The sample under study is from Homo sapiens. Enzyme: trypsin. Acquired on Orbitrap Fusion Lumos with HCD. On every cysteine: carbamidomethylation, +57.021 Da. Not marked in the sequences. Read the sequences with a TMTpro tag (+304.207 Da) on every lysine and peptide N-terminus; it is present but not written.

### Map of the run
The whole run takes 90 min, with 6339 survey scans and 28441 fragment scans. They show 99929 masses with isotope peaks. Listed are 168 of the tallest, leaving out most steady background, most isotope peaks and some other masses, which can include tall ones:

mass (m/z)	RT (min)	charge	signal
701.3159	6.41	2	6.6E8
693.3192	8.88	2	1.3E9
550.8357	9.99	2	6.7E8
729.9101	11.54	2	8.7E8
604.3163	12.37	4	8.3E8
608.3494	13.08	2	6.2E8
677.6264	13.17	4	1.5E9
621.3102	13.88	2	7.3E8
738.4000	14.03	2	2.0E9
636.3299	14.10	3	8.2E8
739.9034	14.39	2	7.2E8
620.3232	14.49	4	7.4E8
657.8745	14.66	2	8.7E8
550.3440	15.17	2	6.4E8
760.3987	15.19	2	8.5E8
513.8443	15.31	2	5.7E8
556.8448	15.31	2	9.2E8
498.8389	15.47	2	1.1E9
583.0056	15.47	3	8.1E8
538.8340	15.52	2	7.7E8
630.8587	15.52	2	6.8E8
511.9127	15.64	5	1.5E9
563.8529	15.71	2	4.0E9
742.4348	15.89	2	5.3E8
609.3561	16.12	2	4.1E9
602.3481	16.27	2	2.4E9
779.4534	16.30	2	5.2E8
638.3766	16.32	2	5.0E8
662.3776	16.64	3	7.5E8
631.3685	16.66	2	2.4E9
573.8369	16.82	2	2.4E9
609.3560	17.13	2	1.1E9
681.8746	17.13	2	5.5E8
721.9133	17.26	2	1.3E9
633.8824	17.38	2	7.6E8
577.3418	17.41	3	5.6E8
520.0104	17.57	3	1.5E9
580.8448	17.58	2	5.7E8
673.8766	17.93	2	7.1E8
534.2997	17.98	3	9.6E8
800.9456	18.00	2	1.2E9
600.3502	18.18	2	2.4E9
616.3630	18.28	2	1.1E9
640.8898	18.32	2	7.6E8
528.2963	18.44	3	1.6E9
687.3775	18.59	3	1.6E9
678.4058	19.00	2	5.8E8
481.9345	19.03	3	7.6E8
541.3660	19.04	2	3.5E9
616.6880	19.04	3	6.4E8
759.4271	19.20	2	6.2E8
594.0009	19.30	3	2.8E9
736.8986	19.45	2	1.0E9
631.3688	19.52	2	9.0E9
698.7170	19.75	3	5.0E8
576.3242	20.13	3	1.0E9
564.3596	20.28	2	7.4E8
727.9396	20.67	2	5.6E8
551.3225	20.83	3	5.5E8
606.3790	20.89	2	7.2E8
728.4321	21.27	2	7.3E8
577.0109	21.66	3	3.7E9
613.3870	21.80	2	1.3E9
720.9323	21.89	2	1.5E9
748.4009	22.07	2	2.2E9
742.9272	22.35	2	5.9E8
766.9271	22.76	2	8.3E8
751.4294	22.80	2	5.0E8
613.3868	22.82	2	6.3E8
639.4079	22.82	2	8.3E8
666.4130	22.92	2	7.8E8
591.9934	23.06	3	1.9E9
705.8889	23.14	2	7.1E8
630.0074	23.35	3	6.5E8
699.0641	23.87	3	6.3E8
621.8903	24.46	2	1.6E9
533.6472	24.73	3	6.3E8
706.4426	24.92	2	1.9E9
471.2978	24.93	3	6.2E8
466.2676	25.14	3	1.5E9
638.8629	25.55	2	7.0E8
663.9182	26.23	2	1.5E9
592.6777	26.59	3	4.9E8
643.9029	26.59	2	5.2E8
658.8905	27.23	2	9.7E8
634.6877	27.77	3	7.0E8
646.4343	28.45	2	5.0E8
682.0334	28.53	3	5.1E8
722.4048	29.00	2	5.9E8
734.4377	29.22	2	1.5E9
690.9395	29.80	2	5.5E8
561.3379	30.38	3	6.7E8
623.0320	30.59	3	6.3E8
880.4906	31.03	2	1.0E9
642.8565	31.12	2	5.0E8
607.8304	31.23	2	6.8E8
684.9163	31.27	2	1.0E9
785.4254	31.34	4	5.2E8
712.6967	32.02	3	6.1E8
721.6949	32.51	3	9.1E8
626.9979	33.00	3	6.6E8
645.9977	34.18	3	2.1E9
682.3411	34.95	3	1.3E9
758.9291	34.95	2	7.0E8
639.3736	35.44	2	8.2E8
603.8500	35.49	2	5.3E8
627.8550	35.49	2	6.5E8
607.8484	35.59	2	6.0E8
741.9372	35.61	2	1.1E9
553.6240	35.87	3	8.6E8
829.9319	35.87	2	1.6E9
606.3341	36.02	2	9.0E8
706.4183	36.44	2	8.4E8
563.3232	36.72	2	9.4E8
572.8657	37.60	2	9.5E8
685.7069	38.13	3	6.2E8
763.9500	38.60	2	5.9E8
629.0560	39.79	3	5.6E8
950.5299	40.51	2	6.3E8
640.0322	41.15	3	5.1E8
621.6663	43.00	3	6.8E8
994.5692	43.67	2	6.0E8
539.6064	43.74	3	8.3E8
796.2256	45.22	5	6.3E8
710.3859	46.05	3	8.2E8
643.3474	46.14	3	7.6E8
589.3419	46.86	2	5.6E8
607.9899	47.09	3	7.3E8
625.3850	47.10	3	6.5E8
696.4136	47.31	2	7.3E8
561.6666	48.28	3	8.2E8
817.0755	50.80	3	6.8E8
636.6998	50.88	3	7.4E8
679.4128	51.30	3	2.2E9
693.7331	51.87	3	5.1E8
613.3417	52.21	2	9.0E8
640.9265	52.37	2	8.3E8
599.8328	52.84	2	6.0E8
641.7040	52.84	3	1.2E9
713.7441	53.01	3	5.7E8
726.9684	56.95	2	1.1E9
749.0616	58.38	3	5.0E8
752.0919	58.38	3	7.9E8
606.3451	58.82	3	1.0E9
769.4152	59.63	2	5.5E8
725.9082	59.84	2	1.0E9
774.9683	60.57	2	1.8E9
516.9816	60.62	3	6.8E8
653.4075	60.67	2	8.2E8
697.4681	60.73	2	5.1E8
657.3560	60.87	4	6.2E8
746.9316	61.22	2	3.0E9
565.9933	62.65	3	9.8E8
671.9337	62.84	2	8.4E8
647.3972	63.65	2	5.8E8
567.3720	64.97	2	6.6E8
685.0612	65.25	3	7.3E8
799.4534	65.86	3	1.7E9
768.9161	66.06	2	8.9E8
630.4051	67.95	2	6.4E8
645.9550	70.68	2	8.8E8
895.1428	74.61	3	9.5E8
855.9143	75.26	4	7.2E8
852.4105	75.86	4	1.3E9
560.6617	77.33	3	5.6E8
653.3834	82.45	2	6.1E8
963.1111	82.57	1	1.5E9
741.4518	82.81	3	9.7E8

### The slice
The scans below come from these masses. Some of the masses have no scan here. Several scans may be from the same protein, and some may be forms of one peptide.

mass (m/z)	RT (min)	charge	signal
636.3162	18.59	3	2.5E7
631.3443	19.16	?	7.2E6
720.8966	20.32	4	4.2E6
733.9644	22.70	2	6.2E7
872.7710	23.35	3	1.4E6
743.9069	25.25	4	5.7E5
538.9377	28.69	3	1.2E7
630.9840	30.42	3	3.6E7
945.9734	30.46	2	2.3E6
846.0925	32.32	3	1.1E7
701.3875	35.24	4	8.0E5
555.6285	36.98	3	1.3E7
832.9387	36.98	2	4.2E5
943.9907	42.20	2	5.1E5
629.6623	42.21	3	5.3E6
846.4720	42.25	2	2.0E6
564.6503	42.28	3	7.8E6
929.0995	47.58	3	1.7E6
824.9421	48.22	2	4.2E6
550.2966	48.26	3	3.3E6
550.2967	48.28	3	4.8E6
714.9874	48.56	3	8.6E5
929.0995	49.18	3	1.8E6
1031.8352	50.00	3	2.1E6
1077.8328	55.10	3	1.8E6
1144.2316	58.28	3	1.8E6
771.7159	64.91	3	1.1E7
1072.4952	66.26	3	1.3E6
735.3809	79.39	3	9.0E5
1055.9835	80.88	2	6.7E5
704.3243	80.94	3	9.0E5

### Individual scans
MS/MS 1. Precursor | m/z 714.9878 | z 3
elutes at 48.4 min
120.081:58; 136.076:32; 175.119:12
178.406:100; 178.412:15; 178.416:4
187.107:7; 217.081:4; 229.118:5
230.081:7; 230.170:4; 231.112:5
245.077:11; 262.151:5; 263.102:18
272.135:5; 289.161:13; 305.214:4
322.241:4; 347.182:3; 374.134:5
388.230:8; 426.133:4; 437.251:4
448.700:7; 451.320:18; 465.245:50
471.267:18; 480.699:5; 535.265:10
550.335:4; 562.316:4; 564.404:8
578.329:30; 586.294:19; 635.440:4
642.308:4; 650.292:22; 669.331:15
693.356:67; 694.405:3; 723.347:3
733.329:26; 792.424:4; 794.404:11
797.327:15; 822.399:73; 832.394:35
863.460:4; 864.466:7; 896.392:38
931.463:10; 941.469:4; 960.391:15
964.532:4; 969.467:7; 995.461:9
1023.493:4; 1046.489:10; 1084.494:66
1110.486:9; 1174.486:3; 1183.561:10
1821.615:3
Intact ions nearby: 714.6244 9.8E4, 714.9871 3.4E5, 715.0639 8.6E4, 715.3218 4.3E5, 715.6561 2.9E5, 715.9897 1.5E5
Best match: CLDEFDVYM[Oxidation]DM[Oxidation]VNR 0.99
Source protein: Structural maintenance of chromosomes protein 6 (SMC6, Q96SB8)
Interpreted peaks: 822.399 b4, 693.356 b3, 1084.494 b6, 120.081 imm F, 465.245 b1, 896.392 y7-CH4SO, 136.076 imm Y, 578.329 b2, 733.329 y6-CH4SO, 650.292 y5, 586.294 y5-CH4SO, 471.267 y4-CH4SO, 263.102 int(FD), 797.327 y6, 960.391 y7, 289.161 y2, 175.119 y1, 794.404 a4, 245.077 int(DE), 535.265 y4, 1183.561 b7, 995.461 y8-CH4SO, 1110.486 y9-CH4SO, 388.230 y3, 969.467 b5, 448.700 y7-CH4SO^2+, 229.118 int(LD), 480.699 y7^2+, 272.135 y2-NH3, 426.133 int(YM[Oxidation]D), 941.469 a5, 550.335 a2, 437.251 a1, 305.214 cleaved tag, 217.081 int(DE-CO), 1174.486 y9

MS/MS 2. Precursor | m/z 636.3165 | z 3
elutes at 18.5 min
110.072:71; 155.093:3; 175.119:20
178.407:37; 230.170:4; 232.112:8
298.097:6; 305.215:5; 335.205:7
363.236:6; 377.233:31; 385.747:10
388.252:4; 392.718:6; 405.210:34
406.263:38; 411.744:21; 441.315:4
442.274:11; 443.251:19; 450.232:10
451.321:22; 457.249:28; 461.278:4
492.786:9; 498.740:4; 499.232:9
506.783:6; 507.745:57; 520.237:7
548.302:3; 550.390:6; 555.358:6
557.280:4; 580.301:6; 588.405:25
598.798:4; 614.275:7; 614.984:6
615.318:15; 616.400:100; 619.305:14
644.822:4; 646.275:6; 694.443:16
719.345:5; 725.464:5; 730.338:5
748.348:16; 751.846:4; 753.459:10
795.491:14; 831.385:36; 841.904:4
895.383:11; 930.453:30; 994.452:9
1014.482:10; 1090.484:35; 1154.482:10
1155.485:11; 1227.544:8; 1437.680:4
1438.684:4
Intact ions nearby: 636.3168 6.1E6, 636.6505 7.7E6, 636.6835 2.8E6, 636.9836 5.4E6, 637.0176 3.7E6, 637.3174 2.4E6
Best match: TPLHCVM[Oxidation]EVDTER 0.99
Source protein: ATP-binding cassette sub-family F member 2 (ABCF2, Q9UG63)
Interpreted peaks: 616.400 b3, 110.072 imm H, 406.263 b1, 831.385 y7-CH4SO, 1090.484 y9-CH4SO, 405.210 y3, 377.233 b4^2+, 930.453 y8-CH4SO, 457.249 b5^2+, 588.405 a3, 175.119 y1, 748.348 y6, 619.305 y5, 895.383 y7, 1155.485 y9 13C, 753.459 b4, 1154.482 y9, 994.452 y8, 1227.544 y10-CH4SO, 614.275 y10-CH4SO^2+, 520.237 y4, 646.275 y10^2+, 506.783 b6^2+, 298.097 int(HC), 614.984 parent-CH4SO^3+, 580.301 b7^2+, 305.215 cleaved tag, 725.464 a4, 730.338 y6-H2O, 644.822 b8^2+, 1438.684 y12-CH4SO 13C, 1437.680 y12-CH4SO

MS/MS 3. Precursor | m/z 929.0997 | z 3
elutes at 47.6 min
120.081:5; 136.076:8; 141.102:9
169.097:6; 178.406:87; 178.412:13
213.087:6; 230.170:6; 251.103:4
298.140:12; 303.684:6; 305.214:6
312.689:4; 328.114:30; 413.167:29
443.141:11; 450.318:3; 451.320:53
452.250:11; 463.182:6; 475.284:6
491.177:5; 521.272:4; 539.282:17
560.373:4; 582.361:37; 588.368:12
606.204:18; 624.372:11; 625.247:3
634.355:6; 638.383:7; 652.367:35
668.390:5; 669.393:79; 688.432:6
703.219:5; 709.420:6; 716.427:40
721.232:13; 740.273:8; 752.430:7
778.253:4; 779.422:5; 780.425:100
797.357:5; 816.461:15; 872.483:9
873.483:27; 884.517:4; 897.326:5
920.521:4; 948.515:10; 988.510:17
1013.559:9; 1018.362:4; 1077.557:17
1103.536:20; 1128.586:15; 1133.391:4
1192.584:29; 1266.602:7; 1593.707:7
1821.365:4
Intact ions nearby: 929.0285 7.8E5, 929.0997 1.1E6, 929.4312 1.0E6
Best match: M[Oxidation]SIQPAEDPDDYDDGFSMK 0.99
Source protein: SWI/SNF-related matrix-associated actin-dependent regulator of chromatin subfamily E member 1 (SMARCE1, Q969G3)
Interpreted peaks: 780.425 b4, 669.393 y3, 451.320 y1, 716.427 b4-CH4SO, 582.361 y2, 652.367 b3, 328.114 int(DPD), 1192.584 b8, 413.167 int(PAED), 873.483 y5, 1103.536 y7, 606.204 int(PDDYD), 988.510 y6, 1077.557 b7, 539.282 b2, 1128.586 b8-CH4SO, 816.461 y4, 721.232 int(PDDYDD), 588.368 b3-CH4SO, 298.140 int(PAE), 452.250 b1, 624.372 a3, 443.141 int(DPDD), 948.515 b6, 1013.559 b7-CH4SO, 141.102 int(PA-CO), 136.076 imm Y, 752.430 a4, 1266.602 y8, 1593.707 y11, 475.284 b2-CH4SO, 213.087 int(DP), 634.355 b3-H2O, 169.097 int(PA), 305.214 cleaved tag, 491.177 int(PDDY), 120.081 imm F, 797.357 y11^2+, 884.517 b6-CH4SO, 521.272 b2-H2O, 920.521 a6, 625.247 int(PAEDPD)

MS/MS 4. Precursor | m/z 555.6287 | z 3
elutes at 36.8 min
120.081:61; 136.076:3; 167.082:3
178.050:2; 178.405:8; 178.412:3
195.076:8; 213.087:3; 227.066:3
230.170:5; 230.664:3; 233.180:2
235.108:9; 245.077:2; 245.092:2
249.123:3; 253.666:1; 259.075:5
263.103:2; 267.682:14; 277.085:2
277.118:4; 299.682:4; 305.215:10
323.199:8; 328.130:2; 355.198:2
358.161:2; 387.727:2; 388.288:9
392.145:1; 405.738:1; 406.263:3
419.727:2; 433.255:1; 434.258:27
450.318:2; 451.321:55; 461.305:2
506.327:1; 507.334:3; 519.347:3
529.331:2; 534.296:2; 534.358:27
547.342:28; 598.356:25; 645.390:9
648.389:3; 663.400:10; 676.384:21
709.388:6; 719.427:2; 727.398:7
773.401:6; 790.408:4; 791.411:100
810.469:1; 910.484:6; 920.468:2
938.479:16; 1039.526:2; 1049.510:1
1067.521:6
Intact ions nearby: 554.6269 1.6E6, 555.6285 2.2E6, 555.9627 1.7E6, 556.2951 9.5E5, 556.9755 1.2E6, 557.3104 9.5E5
Best match: ELEDFEM[Oxidation]K 0.99
Source protein: ATP-binding cassette sub-family F member 2 (ABCF2, Q9UG63)
Interpreted peaks: 791.411 b4, 120.081 imm F, 451.321 y1, 547.342 b2, 434.258 b1, 534.358 y2-CH4SO, 598.356 y2, 676.384 b3, 938.479 b5, 267.682 y2-CH4SO^2+, 663.400 y3-CH4SO, 305.215 cleaved tag, 235.108 int(DF-CO), 727.398 y3, 709.388 y3-H2O, 910.484 a5, 1067.521 b6, 773.401 b4-H2O, 259.075 int(EM[Oxidation]-H2O), 299.682 y2^2+, 277.118 int(FE), 227.066 int(ED-H2O), 249.123 int(FE-CO), 648.389 a3, 519.347 a2, 406.263 a1, 358.161 int(LED), 245.077 int(ED), 529.331 b2-H2O, 355.198 y3-H2O^2+, 534.296 parent-CH4SO^3+, 1039.526 a6, 920.468 b5-H2O, 277.085 int(EM[Oxidation]), 263.103 int(DF), 1049.510 b6-H2O, 810.469 y4-CH4SO, 392.145 int(EDF)

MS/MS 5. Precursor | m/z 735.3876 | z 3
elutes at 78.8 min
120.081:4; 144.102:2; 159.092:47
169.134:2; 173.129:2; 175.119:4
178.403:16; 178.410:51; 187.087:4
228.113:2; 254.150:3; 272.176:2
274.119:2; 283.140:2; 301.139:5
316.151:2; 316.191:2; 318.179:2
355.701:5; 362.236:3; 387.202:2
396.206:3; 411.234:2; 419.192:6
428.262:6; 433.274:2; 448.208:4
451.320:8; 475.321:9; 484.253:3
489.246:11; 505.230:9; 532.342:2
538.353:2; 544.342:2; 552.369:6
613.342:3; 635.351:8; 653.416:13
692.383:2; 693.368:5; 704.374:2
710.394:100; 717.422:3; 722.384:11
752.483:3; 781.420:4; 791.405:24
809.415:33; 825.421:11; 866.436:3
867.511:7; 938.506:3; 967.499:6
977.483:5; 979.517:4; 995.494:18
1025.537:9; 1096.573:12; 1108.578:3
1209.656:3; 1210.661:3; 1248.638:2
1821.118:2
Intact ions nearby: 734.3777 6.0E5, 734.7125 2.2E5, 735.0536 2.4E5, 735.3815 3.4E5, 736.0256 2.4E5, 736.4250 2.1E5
Best match: GLCSSWLASLDPGQGPVR 0.99
Source protein: NADPH-dependent diflavin oxidoreductase 1 (NDOR1, Q9UHB4)
Interpreted peaks: 710.394 y7, 159.092 imm W, 809.415 b5, 791.405 b5-H2O, 995.494 b6, 1096.573 y11, 825.421 y8, 722.384 b4, 1025.537 y10, 475.321 b2, 635.351 b3, 967.499 a6, 428.262 y4, 977.483 b6-H2O, 693.368 y7-NH3, 355.701 y7^2+, 175.119 y1, 781.420 a5, 362.236 b1, 938.506 y9, 254.150 int(GPV), 613.342 y6, 1210.661 y12 13C, 1209.656 y12, 1108.578 b7, 1248.638 b9-H2O, 274.119 int(SW), 283.140 int(PGQ), 387.202 int(SWL), 704.374 b4-H2O, 411.234 y4-NH3, 316.151 int(SLD)

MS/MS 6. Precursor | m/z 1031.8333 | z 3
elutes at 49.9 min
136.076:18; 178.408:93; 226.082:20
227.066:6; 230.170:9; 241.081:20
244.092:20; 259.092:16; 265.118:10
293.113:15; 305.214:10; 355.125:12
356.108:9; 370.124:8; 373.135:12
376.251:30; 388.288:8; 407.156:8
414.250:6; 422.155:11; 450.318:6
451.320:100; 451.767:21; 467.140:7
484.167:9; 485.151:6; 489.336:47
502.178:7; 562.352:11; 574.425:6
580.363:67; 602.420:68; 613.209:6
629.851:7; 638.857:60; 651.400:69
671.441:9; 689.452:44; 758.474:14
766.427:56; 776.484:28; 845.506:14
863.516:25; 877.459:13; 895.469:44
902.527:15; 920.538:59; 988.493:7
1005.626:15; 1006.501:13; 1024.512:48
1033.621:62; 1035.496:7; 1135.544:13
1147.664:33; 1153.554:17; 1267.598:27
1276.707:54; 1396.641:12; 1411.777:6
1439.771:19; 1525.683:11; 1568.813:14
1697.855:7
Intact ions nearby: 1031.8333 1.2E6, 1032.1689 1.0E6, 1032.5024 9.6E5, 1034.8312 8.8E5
Best match: ALLSSSGLNEYEEENEEEDAEK 0.99
Source protein: Sodium-dependent glucose transporter 1 (MFSD4B, Q5TF39)
Interpreted peaks: 451.320 y1, 651.400 y3, 602.420 b3, 580.363 y2, 1033.621 b8, 920.538 b7, 766.427 y4, 1276.707 b10, 1024.512 y6, 489.336 b2, 895.469 y5, 689.452 b4, 1147.664 b9, 376.251 b1, 776.484 b5, 1267.598 y8, 863.516 b6, 226.082 int(NE-H2O), 244.092 int(NE), 241.081 int(EE-H2O), 1439.771 b11, 136.076 imm Y, 1153.554 y7, 259.092 int(EE), 902.527 b7-H2O, 293.113 int(EY), 1005.626 a8, 845.506 b6-H2O, 1568.813 b12, 758.474 b5-H2O, 877.459 y5-H2O, 1006.501 y6-H2O, 1135.544 y7-H2O, 373.135 int(EEN), 1396.641 y9, 355.125 int(EEN-H2O), 1525.683 y10, 422.155 int(EYE), 562.352 y2-H2O, 305.214 cleaved tag, 265.118 int(EY-CO), 671.441 b4-H2O, 407.156 int(NEY), 1697.855 b13, 502.178 int(EEEN), 574.425 a3, 1411.777 a11

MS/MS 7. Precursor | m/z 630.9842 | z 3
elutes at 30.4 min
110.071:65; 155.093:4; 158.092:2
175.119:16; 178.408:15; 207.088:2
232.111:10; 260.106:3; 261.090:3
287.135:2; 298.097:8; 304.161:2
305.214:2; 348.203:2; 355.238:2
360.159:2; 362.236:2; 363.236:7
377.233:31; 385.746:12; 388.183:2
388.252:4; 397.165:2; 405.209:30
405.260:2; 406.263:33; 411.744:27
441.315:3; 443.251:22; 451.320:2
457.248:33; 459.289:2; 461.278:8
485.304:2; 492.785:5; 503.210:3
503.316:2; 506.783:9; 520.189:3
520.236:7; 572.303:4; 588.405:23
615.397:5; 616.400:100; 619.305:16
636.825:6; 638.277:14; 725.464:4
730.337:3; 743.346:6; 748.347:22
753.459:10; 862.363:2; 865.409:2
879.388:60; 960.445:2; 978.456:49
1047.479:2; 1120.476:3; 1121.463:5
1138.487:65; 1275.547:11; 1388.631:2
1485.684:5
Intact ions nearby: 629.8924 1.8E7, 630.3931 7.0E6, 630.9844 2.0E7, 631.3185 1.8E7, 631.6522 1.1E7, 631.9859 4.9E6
Compared with scan 2, this peptide measures about 16.00 Da lighter. Shared peaks include that scan's b4^2+, b5^2+, b6^2+, y1, y3, y4, y5 and y6. Moved by the same mass, divided by the ion's charge: that scan's b7^2+ to 572.303, b8^2+ to 636.825, y7 to 879.388, y8 to 978.456, y9 to 1138.487.
Best match: TPLHCVMEVDTER 0.99
Source protein: ATP-binding cassette sub-family F member 2 (ABCF2, Q9UG63)
Interpreted peaks: 616.400 b3, 110.071 imm H, 1138.487 y9, 879.388 y7, 978.456 y8, 457.248 b5^2+, 406.263 b1, 377.233 b4^2+, 405.209 y3, 588.405 a3, 748.347 y6, 175.119 y1, 619.305 y5, 638.277 y10^2+, 1275.547 y10, 232.111 int(CV-CO), 753.459 b4, 506.783 b6^2+, 298.097 int(HC), 520.236 y4, 743.346 y12^2+, 636.825 b8^2+, 1485.684 y12, 1121.463 y9-NH3, 725.464 a4, 572.303 b7^2+, 503.210 y4-NH3, 730.337 y6-H2O, 260.106 int(CV), 261.090 int(ME), 1120.476 y9-H2O, 520.189 int(CVME), 305.214 cleaved tag, 348.203 int(PLH), 158.092 y1-NH3, 304.161 y2, 360.159 int(VME), 388.183 y3-NH3, 862.363 y7-NH3, 397.165 int(HCV), 503.316 b2, 485.304 b2-H2O, 1388.631 y11, 960.445 y8-H2O, 287.135 y2-NH3

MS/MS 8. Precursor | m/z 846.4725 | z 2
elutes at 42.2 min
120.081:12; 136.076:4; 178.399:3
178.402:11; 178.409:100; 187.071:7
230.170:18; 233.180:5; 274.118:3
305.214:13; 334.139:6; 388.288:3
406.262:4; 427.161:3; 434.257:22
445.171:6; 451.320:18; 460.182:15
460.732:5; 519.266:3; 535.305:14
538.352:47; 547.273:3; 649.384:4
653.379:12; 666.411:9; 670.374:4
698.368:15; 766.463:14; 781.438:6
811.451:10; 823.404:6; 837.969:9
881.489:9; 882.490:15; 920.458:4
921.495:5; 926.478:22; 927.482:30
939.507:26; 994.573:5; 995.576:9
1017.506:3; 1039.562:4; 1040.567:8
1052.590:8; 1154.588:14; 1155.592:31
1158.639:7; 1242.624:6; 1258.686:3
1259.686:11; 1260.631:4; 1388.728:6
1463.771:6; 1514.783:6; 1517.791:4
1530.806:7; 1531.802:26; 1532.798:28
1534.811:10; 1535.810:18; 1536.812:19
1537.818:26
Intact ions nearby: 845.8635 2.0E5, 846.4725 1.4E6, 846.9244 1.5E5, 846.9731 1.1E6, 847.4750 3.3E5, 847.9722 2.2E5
Best match: ETYLDLDSK 0.99
Source protein: Structural maintenance of chromosomes protein 6 (SMC6, Q96SB8)
Interpreted peaks: 538.352 y2, 434.257 b1, 926.478 b5, 451.320 y1, 698.368 b3, 766.463 y4, 1154.588 b7, 535.305 b2, 305.214 cleaved tag, 653.379 y3, 811.451 b4, 881.489 y5, 994.573 y6, 406.262 a1, 670.374 a3, 1039.562 b6, 136.076 imm Y, 1258.686 y8

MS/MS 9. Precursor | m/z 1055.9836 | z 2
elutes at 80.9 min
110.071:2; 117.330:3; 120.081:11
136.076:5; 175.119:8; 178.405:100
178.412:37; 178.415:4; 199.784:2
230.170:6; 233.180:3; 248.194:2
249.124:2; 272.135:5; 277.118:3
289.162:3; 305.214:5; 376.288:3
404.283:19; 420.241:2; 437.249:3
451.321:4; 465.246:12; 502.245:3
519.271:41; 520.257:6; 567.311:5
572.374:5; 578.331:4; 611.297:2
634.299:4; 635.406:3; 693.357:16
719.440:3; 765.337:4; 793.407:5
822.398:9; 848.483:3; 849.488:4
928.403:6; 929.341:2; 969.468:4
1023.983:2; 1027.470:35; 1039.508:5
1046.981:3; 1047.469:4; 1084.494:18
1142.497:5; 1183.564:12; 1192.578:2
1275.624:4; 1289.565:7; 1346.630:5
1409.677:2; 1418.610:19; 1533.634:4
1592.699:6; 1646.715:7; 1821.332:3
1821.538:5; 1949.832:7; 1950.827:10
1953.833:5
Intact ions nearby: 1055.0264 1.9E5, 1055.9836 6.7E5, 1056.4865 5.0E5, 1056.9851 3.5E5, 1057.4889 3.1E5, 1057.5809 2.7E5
Against scan 1, this peptide measures about 31.99 Da lighter. Recurring here: scan 1's b2, b3, b4, b5, b6, b7, y1 and y2. Moved by the same mass: scan 1's y6 to 765.337, y7 to 928.403, y9 to 1142.497.
Best match: CLDEFDVYMDMVNR 0.99
Source protein: Structural maintenance of chromosomes protein 6 (SMC6, Q96SB8)
Interpreted peaks: 519.271 y4, 1027.470 y8, 1418.610 y11, 1084.494 b6, 693.357 b3, 465.246 b1, 1183.564 b7, 120.081 imm F, 822.398 b4, 175.119 y1, 1289.565 y10, 1646.715 y13, 1592.699 b10, 928.403 y7, 305.214 cleaved tag, 136.076 imm Y, 272.135 y2-NH3, 1346.630 b8, 1142.497 y9, 1533.634 y12, 765.337 y6, 578.331 b2, 969.468 b5, 1047.469 parent-NH3^2+, 634.299 y5, 1046.981 parent-H2O^2+, 277.118 int(EF), 437.249 a1, 502.245 y4-NH3, 289.162 y2, 249.124 int(EF-CO)

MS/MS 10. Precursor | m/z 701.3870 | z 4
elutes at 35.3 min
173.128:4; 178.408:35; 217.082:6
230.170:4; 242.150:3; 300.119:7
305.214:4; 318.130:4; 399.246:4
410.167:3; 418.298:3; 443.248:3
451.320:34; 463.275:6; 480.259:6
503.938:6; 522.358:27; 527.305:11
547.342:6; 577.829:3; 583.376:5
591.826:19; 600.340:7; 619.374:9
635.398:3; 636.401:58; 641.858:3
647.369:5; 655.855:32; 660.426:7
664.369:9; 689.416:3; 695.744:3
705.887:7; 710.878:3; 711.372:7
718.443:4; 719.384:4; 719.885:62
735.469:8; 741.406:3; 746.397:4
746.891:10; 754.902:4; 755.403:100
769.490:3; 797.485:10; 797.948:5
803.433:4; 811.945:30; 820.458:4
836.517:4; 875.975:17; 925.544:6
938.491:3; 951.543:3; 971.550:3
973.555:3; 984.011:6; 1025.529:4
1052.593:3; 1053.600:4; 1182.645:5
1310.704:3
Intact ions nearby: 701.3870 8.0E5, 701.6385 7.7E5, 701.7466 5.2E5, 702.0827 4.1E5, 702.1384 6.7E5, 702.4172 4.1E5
Best match: LELHQQEQQALQTDTVNAK 0.99
Source protein: Transmembrane and coiled-coil domain protein 3 (TMCC3, Q9ULS5)
Interpreted peaks: 755.403 b10^2+, 719.885 b9^2+, 636.401 y3, 451.320 y1, 655.855 b8^2+, 811.945 b11^2+, 522.358 y2, 591.826 b7^2+, 875.975 b12^2+, 527.305 b6^2+, 746.891 b10-NH3^2+, 797.485 b4, 619.374 y3-NH3, 735.469 y4, 300.119 int(TDT-H2O), 711.372 b9-NH3^2+, 660.426 b3, 547.342 b2, 984.011 b14^2+, 217.082 int(TD), 463.275 b5^2+, 925.544 b5, 1182.645 b7, 647.369 y9^2+, 718.443 y4-NH3, 1025.529 b15-H2O^2+, 1053.600 b6, 318.130 int(TDT), 836.517 y5, 803.433 b11-NH3^2+, 399.246 b4^2+, 305.214 cleaved tag, 746.397 b10-H2O^2+, 951.543 y6, 710.878 b9-H2O^2+, 242.150 int(LQ), 1052.593 y7, 418.298 b1, 1310.704 b8, 769.490 a4

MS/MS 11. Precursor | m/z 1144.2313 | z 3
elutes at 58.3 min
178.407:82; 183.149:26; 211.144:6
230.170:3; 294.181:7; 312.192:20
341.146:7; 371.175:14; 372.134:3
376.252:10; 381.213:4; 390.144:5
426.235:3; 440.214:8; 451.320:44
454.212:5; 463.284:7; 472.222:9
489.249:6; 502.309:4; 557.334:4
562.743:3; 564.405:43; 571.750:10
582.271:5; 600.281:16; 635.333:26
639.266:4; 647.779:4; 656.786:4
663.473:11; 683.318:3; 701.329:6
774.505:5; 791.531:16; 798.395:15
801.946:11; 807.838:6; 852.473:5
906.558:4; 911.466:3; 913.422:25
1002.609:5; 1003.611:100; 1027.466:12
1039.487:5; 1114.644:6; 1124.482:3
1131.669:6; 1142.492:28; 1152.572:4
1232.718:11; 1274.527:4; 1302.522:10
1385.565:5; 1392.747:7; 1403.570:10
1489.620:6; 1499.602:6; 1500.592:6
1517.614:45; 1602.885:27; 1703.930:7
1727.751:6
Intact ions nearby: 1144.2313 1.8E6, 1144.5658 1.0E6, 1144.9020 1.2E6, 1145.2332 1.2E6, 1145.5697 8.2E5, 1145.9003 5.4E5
Best match: ASGDYDNDCTNPITPLCTQPDQVIK 0.99
Source protein: WD repeat-containing protein 48 (WDR48, Q8TAF3)
Interpreted peaks: 1003.611 y6, 1517.614 b11, 451.320 y1, 564.405 y2, 1142.492 b8, 1602.885 y11, 635.333 b4, 183.149 int(PI-CO), 913.422 b6, 312.192 int(PIT), 600.281 int(PLCTQ), 791.531 y4, 798.395 b5, 371.175 int(PLC), 1027.466 b7, 801.946 y11^2+, 663.473 y3, 1232.718 y8, 376.252 b1, 1302.522 b9, 1403.570 b10, 472.222 int(TPLC), 440.214 int(PDQV), 294.181 int(PIT-H2O), 341.146 int(QPD), 1392.747 y9, 463.284 b2, 1703.930 y12, 1114.644 y7-NH3, 1500.592 b11-NH3, 1499.602 b11-H2O, 1727.751 b13, 1489.620 a11, 1131.669 y7, 211.144 int(PI), 390.144 int(CTQ), 774.505 y4-NH3, 852.473 y12^2+, 1385.565 b10-H2O, 502.309 y6^2+, 557.334 y7-H2O^2+, 906.558 y5, 1274.527 a9, 372.134 int(CTQ-H2O), 426.235 int(TNPI), 1124.482 b8-H2O

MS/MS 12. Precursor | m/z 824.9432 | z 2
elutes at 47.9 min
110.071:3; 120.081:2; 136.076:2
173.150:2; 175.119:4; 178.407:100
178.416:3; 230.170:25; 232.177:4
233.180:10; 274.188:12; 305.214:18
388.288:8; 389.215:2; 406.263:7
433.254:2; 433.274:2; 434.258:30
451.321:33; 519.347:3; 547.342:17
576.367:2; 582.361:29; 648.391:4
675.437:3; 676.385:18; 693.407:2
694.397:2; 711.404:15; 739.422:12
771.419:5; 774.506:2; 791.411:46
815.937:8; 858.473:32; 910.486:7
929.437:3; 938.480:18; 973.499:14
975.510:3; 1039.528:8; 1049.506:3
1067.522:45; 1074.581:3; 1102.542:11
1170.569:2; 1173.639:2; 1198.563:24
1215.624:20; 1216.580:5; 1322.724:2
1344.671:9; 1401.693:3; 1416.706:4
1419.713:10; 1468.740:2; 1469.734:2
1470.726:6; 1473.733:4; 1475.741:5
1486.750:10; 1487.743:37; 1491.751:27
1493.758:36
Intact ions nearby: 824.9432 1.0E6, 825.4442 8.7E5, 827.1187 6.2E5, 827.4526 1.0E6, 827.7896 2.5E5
Compared with scan 4, the neutral mass is about 15.99 Da lighter. The peaks in common include scan 4's b1, b2, b3, b4, b5, b6 and y1. Shifted by that mass: that scan's y2 to 582.361, y3 to 711.404.
Best match: ELEDFEMK 0.99
Source protein: ATP-binding cassette sub-family F member 2 (ABCF2, Q9UG63)
Interpreted peaks: 791.411 b4, 1067.522 b6, 451.321 y1, 858.473 y4, 434.258 b1, 582.361 y2, 1198.563 b7, 1215.624 y7, 676.385 b3, 305.214 cleaved tag, 938.480 b5, 547.342 b2, 711.404 y3, 973.499 y5, 1102.542 y6, 1039.528 a6, 815.937 parent-H2O^2+, 406.263 a1, 910.486 a5, 648.391 a3, 519.347 a2, 1049.506 b6-H2O, 1170.569 a7, 120.081 imm F

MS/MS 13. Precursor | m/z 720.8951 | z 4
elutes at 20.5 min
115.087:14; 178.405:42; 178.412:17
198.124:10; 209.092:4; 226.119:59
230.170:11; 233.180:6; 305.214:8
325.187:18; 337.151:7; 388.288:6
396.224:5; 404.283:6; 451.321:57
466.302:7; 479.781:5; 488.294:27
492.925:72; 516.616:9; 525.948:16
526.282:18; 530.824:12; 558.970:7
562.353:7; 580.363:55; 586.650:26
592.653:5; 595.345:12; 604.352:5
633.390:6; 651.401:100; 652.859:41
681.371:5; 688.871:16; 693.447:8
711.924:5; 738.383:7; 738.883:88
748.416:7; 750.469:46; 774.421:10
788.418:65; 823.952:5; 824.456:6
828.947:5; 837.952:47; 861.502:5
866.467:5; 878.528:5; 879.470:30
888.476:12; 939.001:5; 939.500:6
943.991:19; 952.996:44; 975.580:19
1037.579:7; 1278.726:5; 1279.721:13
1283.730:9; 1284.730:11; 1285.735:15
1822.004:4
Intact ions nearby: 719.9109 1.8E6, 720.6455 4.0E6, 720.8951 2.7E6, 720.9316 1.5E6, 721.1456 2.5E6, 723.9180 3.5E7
Best match: KGHEEN[Deamidated]GDVVTEPQVAEK isolated at M+1 0.90
Source protein: ATP-binding cassette sub-family F member 2 (ABCF2, Q9UG63)
Interpreted peaks: 651.401 y3, 738.883 b8^2+, 492.925 b8^3+, 788.418 b9^2+, 226.119 int(PQ), 451.321 y1, 580.363 y2, 837.952 b10^2+, 750.469 y4, 952.996 b12^2+, 652.859 b6^2+, 879.470 b11-H2O^2+, 488.294 y6^2+, 975.580 y6, 943.991 b12-H2O^2+, 325.187 int(PQV), 526.282 b9^3+ 13C, 525.948 b9^3+, 888.476 b11^2+, 595.345 b5^2+, 530.824 b4^2+, 198.124 int(PQ-CO), 305.214 cleaved tag, 558.970 b10^3+, 562.353 y2-H2O, 466.302 b3^2+, 633.390 y3-H2O, 681.371 b7^2+, 861.502 y5-NH3, 396.224 int(PQVA), 479.781 y6-NH3^2+, 592.653 b11^3+, 878.528 y5, 828.947 b10-H2O^2+

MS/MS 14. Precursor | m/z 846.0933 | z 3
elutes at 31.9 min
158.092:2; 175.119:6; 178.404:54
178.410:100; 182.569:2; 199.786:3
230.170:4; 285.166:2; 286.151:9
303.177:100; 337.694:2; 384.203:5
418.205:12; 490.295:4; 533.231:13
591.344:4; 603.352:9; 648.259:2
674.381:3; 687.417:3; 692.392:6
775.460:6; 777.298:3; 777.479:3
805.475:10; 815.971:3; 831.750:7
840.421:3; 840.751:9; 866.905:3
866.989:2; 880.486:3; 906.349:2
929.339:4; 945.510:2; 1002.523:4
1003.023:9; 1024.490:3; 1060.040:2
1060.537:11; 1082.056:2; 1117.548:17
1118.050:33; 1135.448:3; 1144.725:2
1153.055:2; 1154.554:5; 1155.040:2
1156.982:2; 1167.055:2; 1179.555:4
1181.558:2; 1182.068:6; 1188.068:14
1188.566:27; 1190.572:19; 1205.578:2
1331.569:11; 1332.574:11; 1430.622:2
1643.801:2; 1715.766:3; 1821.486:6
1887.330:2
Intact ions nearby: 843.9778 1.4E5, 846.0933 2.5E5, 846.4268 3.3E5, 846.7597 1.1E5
Best match: GQTTLPFRPVTQEEDDDQR 0.99
Source protein: Structural maintenance of chromosomes protein 6 (SMC6, Q96SB8)
Interpreted peaks: 303.177 y2, 1118.050 b17^2+ 13C, 1117.548 b17^2+, 533.231 y4, 418.205 y3, 1332.574 y11 13C, 1331.569 y11, 805.475 b5, 840.751 parent-NH3^3+ 13C, 286.151 y2-NH3, 603.352 b8^2+, 692.392 b4, 175.119 y1, 490.295 b2, 591.344 b3, 1002.523 b15^2+, 1135.448 y9, 840.421 parent-NH3^3+, 777.298 y6, 815.971 b12^2+, 674.381 b4-H2O, 880.486 b13^2+, 777.479 a5, 1060.040 b16^2+, 906.349 y7, 158.092 y1-NH3, 285.166 y2-H2O, 648.259 y5

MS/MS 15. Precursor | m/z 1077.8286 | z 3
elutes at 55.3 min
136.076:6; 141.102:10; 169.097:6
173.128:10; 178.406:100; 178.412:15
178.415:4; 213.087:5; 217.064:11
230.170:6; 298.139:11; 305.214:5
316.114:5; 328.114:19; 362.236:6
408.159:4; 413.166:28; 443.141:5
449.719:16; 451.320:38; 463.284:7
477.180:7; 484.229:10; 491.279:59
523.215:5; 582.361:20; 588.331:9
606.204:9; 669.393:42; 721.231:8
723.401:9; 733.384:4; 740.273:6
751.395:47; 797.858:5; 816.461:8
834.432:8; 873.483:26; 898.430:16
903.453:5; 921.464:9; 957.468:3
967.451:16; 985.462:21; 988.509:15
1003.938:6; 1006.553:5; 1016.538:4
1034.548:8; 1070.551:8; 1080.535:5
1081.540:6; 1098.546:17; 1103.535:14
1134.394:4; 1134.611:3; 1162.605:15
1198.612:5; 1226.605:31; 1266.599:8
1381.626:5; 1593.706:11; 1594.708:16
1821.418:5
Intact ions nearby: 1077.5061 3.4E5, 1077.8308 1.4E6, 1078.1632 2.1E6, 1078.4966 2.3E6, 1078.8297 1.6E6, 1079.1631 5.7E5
Against scan 3, the neutral mass is about 446.19 Da heavier. Recurring here: scan 3's y2, y3, y4, y5, y6, y7, y8 and y11. Shifted by that mass: scan 3's b1 to 898.430 (b5 here), b2 to 985.462 (b6 here), b3 to 1098.546 (b7 here), b4 to 1226.605 (b8 here).
Best match: GEPYM[Oxidation]SIQPAEDPDDYDDGFSMK 0.99
Source protein: SWI/SNF-related matrix-associated actin-dependent regulator of chromatin subfamily E member 1 (SMARCE1, Q969G3)
Interpreted peaks: 491.279 b2, 751.395 b4, 669.393 y3, 451.320 y1, 1226.605 b8, 413.166 int(PAED), 873.483 y5, 985.462 b6, 582.361 y2, 328.114 int(DPD), 1098.546 b7, 898.430 b5, 967.451 b6-H2O, 1594.708 y11 13C, 1162.605 b8-CH4SO, 988.509 y6, 1103.535 y7, 1593.706 y11, 298.139 int(PAE), 141.102 int(PA-CO), 606.204 int(PDDYD), 723.401 a4, 921.464 b6-CH4SO, 588.331 b3, 1266.599 y8, 721.231 int(PDDYDD), 1070.551 a7, 834.432 b5-CH4SO, 816.461 y4, 1034.548 b7-CH4SO, 463.284 a2, 1081.540 b7-H2O 13C, 169.097 int(PA), 136.076 imm Y, 362.236 b1, 1080.535 b7-H2O, 213.087 int(DP), 1198.612 a8, 1381.626 y9, 305.214 cleaved tag, 316.114 int(AED), 443.141 int(DPDD), 408.159 int(PYM[Oxidation]), 733.384 b4-H2O, 957.468 a6

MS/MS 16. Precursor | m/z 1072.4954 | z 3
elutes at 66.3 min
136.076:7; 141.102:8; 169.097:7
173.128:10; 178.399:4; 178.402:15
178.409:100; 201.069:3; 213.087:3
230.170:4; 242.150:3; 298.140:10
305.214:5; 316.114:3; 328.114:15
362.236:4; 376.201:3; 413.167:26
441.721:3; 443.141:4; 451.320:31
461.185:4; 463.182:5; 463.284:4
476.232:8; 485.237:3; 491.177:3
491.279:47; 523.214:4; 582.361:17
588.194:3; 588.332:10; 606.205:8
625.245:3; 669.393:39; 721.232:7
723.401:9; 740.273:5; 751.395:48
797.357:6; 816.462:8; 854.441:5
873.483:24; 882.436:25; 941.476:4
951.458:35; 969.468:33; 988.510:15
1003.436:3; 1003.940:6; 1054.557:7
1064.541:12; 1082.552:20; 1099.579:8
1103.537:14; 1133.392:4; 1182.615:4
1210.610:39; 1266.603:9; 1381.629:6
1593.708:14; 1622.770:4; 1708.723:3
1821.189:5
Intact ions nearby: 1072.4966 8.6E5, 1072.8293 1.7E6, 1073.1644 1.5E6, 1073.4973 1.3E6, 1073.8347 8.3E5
Against scan 15, the neutral mass is about 16.00 Da lighter. Recurring here: that scan's y3, y4, y5, y6, y7, y8, y9 and y11. Shifted by that mass: that scan's b5 to 882.436, b6 to 969.468, b7 to 1082.552, b8 to 1210.610.
Best match: GEPYMSIQPAEDPDDYDDGFSMK 0.99
Source protein: SWI/SNF-related matrix-associated actin-dependent regulator of chromatin subfamily E member 1 (SMARCE1, Q969G3)
Interpreted peaks: 751.395 b4, 491.279 b2, 1210.610 b8, 669.393 y3, 951.458 b6-H2O, 969.468 b6, 451.320 y1, 413.167 int(PAED), 882.436 b5, 873.483 y5, 1082.552 b7, 582.361 y2, 988.510 y6, 328.114 int(DPD), 1593.708 y11, 1103.537 y7, 1064.541 b7-H2O, 298.140 int(PAE), 588.332 b3, 723.401 a4, 1266.603 y8, 141.102 int(PA-CO), 816.462 y4, 606.205 int(PDDYD), 721.232 int(PDDYDD), 169.097 int(PA), 1054.557 a7, 136.076 imm Y, 1381.629 y9, 1003.940 y15^2+ 13C, 797.357 y11^2+, 854.441 a5, 305.214 cleaved tag, 362.236 b1, 1182.615 a8, 1622.770 b12, 941.476 a6, 443.141 int(DPDD), 463.284 a2, 242.150 int(IQ), 491.177 int(PDDY), 316.114 int(AED), 213.087 int(DP), 1708.723 y12, 1003.436 y15^2+, 625.245 int(PAEDPD)

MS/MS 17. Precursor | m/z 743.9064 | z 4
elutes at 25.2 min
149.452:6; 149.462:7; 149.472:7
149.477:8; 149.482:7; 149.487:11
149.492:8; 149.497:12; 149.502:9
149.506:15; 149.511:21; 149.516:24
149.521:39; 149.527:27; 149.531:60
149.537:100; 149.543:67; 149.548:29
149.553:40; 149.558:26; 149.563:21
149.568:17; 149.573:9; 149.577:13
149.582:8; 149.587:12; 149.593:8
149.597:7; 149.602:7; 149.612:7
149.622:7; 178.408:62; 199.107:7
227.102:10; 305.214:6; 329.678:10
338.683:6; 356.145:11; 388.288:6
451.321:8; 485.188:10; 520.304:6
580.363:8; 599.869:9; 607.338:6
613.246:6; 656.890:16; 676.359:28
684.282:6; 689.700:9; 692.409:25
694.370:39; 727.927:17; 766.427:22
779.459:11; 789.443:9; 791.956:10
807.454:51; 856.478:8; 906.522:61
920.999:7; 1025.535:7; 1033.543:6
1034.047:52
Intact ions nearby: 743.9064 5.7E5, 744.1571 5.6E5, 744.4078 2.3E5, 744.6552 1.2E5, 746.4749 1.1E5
Best match: SQSSIVPEEEQAANKGEEK 0.99
Source protein: SWI/SNF-related matrix-associated actin-dependent regulator of chromatin subfamily E member 1 (SMARCE1, Q969G3)
Interpreted peaks: 906.522 b6, 1034.047 y13^2+, 807.454 b5, 694.370 b4, 676.359 b4-H2O, 692.409 y7^2+, 766.427 y4, 727.927 y8^2+, 656.890 y6^2+, 356.145 int(PEE), 779.459 a5, 791.956 y9^2+, 485.188 int(PEEE), 599.869 y5^2+, 689.700 y13^3+, 580.363 y2, 856.478 y10^2+, 451.321 y1, 920.999 y11^2+, 1025.535 y13-NH3^2+, 607.338 b3, 520.304 b2, 613.246 int(PEEEQ), 684.282 int(PEEEQA), 305.214 cleaved tag

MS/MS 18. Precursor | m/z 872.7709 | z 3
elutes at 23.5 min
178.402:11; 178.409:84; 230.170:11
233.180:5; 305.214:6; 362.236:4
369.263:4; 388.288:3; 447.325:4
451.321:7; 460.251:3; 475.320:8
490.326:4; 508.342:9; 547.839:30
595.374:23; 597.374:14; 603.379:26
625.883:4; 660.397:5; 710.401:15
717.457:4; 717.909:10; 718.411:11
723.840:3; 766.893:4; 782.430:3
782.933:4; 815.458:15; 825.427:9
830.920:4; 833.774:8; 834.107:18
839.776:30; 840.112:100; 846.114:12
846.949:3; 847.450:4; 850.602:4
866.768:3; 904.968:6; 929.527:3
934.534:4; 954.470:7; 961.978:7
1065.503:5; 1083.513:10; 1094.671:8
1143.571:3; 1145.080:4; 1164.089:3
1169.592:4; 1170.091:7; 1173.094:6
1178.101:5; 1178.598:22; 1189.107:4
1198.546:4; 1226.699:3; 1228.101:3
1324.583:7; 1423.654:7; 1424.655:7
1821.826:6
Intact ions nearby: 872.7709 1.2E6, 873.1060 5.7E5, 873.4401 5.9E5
Best match: unknown

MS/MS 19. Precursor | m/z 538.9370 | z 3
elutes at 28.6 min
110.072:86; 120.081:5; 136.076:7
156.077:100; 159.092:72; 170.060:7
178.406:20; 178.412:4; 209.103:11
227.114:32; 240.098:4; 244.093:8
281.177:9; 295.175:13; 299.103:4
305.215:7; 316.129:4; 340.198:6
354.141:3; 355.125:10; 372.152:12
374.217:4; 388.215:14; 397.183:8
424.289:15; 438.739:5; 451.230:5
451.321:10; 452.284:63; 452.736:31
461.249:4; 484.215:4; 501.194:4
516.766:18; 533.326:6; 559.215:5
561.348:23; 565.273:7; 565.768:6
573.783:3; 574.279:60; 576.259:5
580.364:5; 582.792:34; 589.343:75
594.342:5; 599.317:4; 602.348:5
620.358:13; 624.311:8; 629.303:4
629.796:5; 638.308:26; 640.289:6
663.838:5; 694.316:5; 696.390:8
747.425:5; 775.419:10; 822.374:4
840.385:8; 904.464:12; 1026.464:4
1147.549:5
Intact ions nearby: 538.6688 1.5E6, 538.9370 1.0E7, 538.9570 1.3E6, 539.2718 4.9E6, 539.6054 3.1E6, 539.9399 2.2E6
Best match: FHWEQDQIAH 0.99
Source protein: ATP-binding cassette sub-family F member 2 (ABCF2, Q9UG63)
Interpreted peaks: 156.077 y1, 110.072 imm H, 589.343 b2, 159.092 imm W, 452.284 b1, 574.279 b6^2+, 227.114 y2, 452.736 b4^2+, 638.308 b7^2+, 561.348 a2, 516.766 b5^2+, 424.289 a1, 388.215 b3^2+, 295.175 b2^2+, 372.152 int(QDQ), 904.464 b4, 209.103 y2-H2O, 775.419 b3, 840.385 y7, 244.093 int(QD), 305.215 cleaved tag, 565.273 y5-H2O, 340.198 y3, 565.768 b6-NH3^2+, 629.796 b7-NH3^2+, 1147.549 b6, 120.081 imm F, 694.316 y6-NH3, 451.230 y4-NH3, 559.215 int(WEQD), 747.425 a3, 822.374 y7-H2O, 316.129 int(WE), 1026.464 y8, 629.303 b7-H2O^2+, 501.194 int(EQDQ)

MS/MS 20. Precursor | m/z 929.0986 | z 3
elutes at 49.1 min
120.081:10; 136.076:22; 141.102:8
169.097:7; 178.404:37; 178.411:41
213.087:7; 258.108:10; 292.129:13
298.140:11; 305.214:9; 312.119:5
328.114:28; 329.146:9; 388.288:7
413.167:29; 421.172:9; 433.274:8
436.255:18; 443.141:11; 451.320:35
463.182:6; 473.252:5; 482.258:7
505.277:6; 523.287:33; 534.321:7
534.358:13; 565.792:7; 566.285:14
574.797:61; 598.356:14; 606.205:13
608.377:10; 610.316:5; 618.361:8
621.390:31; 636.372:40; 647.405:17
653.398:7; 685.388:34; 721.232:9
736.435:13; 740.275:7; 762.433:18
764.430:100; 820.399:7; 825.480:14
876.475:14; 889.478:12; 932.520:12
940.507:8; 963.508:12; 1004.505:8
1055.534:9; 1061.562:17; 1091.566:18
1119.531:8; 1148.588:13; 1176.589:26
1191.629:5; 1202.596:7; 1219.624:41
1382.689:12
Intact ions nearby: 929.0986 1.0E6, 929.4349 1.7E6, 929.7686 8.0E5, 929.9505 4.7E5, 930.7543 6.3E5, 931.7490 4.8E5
Best match: MSIQPAEDPDDYDDGFSM[Oxidation]K 0.99
Source protein: SWI/SNF-related matrix-associated actin-dependent regulator of chromatin subfamily E member 1 (SMARCE1, Q969G3)
Interpreted peaks: 764.430 b4, 636.372 b3, 451.320 y1, 685.388 y3, 523.287 b2, 621.390 y3-CH4SO, 413.167 int(PAED), 328.114 int(DPD), 1176.589 b8, 136.076 imm Y, 436.255 b1, 1061.562 b7, 598.356 y2, 825.480 y5-CH4SO, 1148.588 a8, 292.129 int(GFS), 736.435 a4, 606.205 int(PDDYD), 534.358 y2-CH4SO, 889.478 y5, 932.520 b6, 443.141 int(DPDD), 298.140 int(PAE), 120.081 imm F, 608.377 a3, 721.232 int(PDDYDD), 305.214 cleaved tag, 1055.534 y7-CH4SO, 1004.505 y6, 618.361 b3-H2O, 940.507 y6-CH4SO, 1119.531 y7, 505.277 b2-H2O

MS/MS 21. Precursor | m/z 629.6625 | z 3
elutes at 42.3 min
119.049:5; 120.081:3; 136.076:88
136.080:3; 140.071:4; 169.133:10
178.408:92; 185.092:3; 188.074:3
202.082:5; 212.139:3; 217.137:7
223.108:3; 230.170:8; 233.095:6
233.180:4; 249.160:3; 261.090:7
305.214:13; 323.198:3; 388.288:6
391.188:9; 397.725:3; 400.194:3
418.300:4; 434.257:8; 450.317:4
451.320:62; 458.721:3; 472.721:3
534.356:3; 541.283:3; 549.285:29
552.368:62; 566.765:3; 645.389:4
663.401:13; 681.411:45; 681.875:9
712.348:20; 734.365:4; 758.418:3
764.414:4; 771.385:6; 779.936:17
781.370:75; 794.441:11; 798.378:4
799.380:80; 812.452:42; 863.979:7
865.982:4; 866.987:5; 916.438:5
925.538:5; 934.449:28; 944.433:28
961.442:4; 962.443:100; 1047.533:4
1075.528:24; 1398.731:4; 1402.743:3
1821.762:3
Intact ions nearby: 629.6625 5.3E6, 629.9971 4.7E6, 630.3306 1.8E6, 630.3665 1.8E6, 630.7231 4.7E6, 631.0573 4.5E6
Best match: EDYSYIMETK 0.99
Source protein: Structural maintenance of chromosomes protein 6 (SMC6, Q96SB8)
Interpreted peaks: 962.443 b5, 136.076 imm Y, 799.380 b4, 781.370 b4-H2O, 552.368 y2, 451.320 y1, 681.411 y3, 812.452 y4, 549.285 b2, 944.433 b5-H2O, 934.449 a5, 1075.528 b6, 712.348 b3, 663.401 y3-H2O, 305.214 cleaved tag, 794.441 y4-H2O, 434.257 b1, 261.090 int(ME), 771.385 a4, 233.095 int(ME-CO), 925.538 y5, 1047.533 a6, 534.356 y2-H2O, 397.725 y4-H2O^2+

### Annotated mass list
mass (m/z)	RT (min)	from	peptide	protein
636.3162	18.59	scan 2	TPLHCVM[Oxidation]EVDTER	ABCF2
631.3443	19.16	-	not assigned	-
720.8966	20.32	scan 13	KGHEEN[Deamidated]GDVVTEPQVAEK isolated at M+1	ABCF2
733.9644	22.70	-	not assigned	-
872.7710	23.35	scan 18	not assigned	-
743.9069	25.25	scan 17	SQSSIVPEEEQAANKGEEK	SMARCE1
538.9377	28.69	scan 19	FHWEQDQIAH	ABCF2
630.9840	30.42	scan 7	TPLHCVMEVDTER	ABCF2
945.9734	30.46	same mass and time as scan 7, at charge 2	TPLHCVMEVDTER	ABCF2
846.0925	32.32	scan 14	GQTTLPFRPVTQEEDDDQR	SMC6
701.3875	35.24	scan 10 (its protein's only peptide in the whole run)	LELHQQEQQALQTDTVNAK	TMCC3 (rests on one peptide)
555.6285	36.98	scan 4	ELEDFEM[Oxidation]K	ABCF2
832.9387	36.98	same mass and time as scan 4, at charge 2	ELEDFEM[Oxidation]K	ABCF2
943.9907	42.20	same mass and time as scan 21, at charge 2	EDYSYIMETK	SMC6
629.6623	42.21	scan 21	EDYSYIMETK	SMC6
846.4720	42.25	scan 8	ETYLDLDSK	SMC6
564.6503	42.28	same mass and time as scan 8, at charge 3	ETYLDLDSK	SMC6
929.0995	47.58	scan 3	M[Oxidation]SIQPAEDPDDYDDGFSMK	SMARCE1
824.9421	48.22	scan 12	ELEDFEMK	ABCF2
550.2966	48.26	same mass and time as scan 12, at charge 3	ELEDFEMK	ABCF2
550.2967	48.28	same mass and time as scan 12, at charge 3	ELEDFEMK	ABCF2
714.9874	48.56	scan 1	CLDEFDVYM[Oxidation]DM[Oxidation]VNR	SMC6
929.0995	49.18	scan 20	MSIQPAEDPDDYDDGFSM[Oxidation]K	SMARCE1
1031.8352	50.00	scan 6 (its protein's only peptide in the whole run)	ALLSSSGLNEYEEENEEEDAEK	MFSD4B (rests on one peptide)
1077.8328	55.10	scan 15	GEPYM[Oxidation]SIQPAEDPDDYDDGFSMK	SMARCE1
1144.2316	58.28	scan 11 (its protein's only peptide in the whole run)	ASGDYDNDCTNPITPLCTQPDQVIK	WDR48 (rests on one peptide)
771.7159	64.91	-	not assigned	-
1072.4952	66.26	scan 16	GEPYMSIQPAEDPDDYDDGFSMK	SMARCE1
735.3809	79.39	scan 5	GLCSSWLASLDPGQGPVR	NDOR1
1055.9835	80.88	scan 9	CLDEFDVYMDMVNR	SMC6
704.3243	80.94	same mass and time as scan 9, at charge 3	CLDEFDVYMDMVNR	SMC6

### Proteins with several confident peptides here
- Scans 1, 8, 9, 14 and 21: 4 peptides of Structural maintenance of chromosomes protein 6 (SMC6, Q96SB8). These scans cover residues 221-230, 900-908, 1013-1026 and 1073-1091 of its 1091 residues.
- Scans 2, 4, 7, 12, 13 and 19: 4 peptides of ATP-binding cassette sub-family F member 2 (ABCF2, Q9UG63). These scans cover residues 25-42, 59-66, 157-169 and 328-337 of its 623 residues.
- Scans 3, 15, 16, 17 and 20: 3 peptides of SWI/SNF-related matrix-associated actin-dependent regulator of chromatin subfamily E member 1 (SMARCE1, Q969G3). These scans cover residues 167-189 and 314-332 of its 411 residues.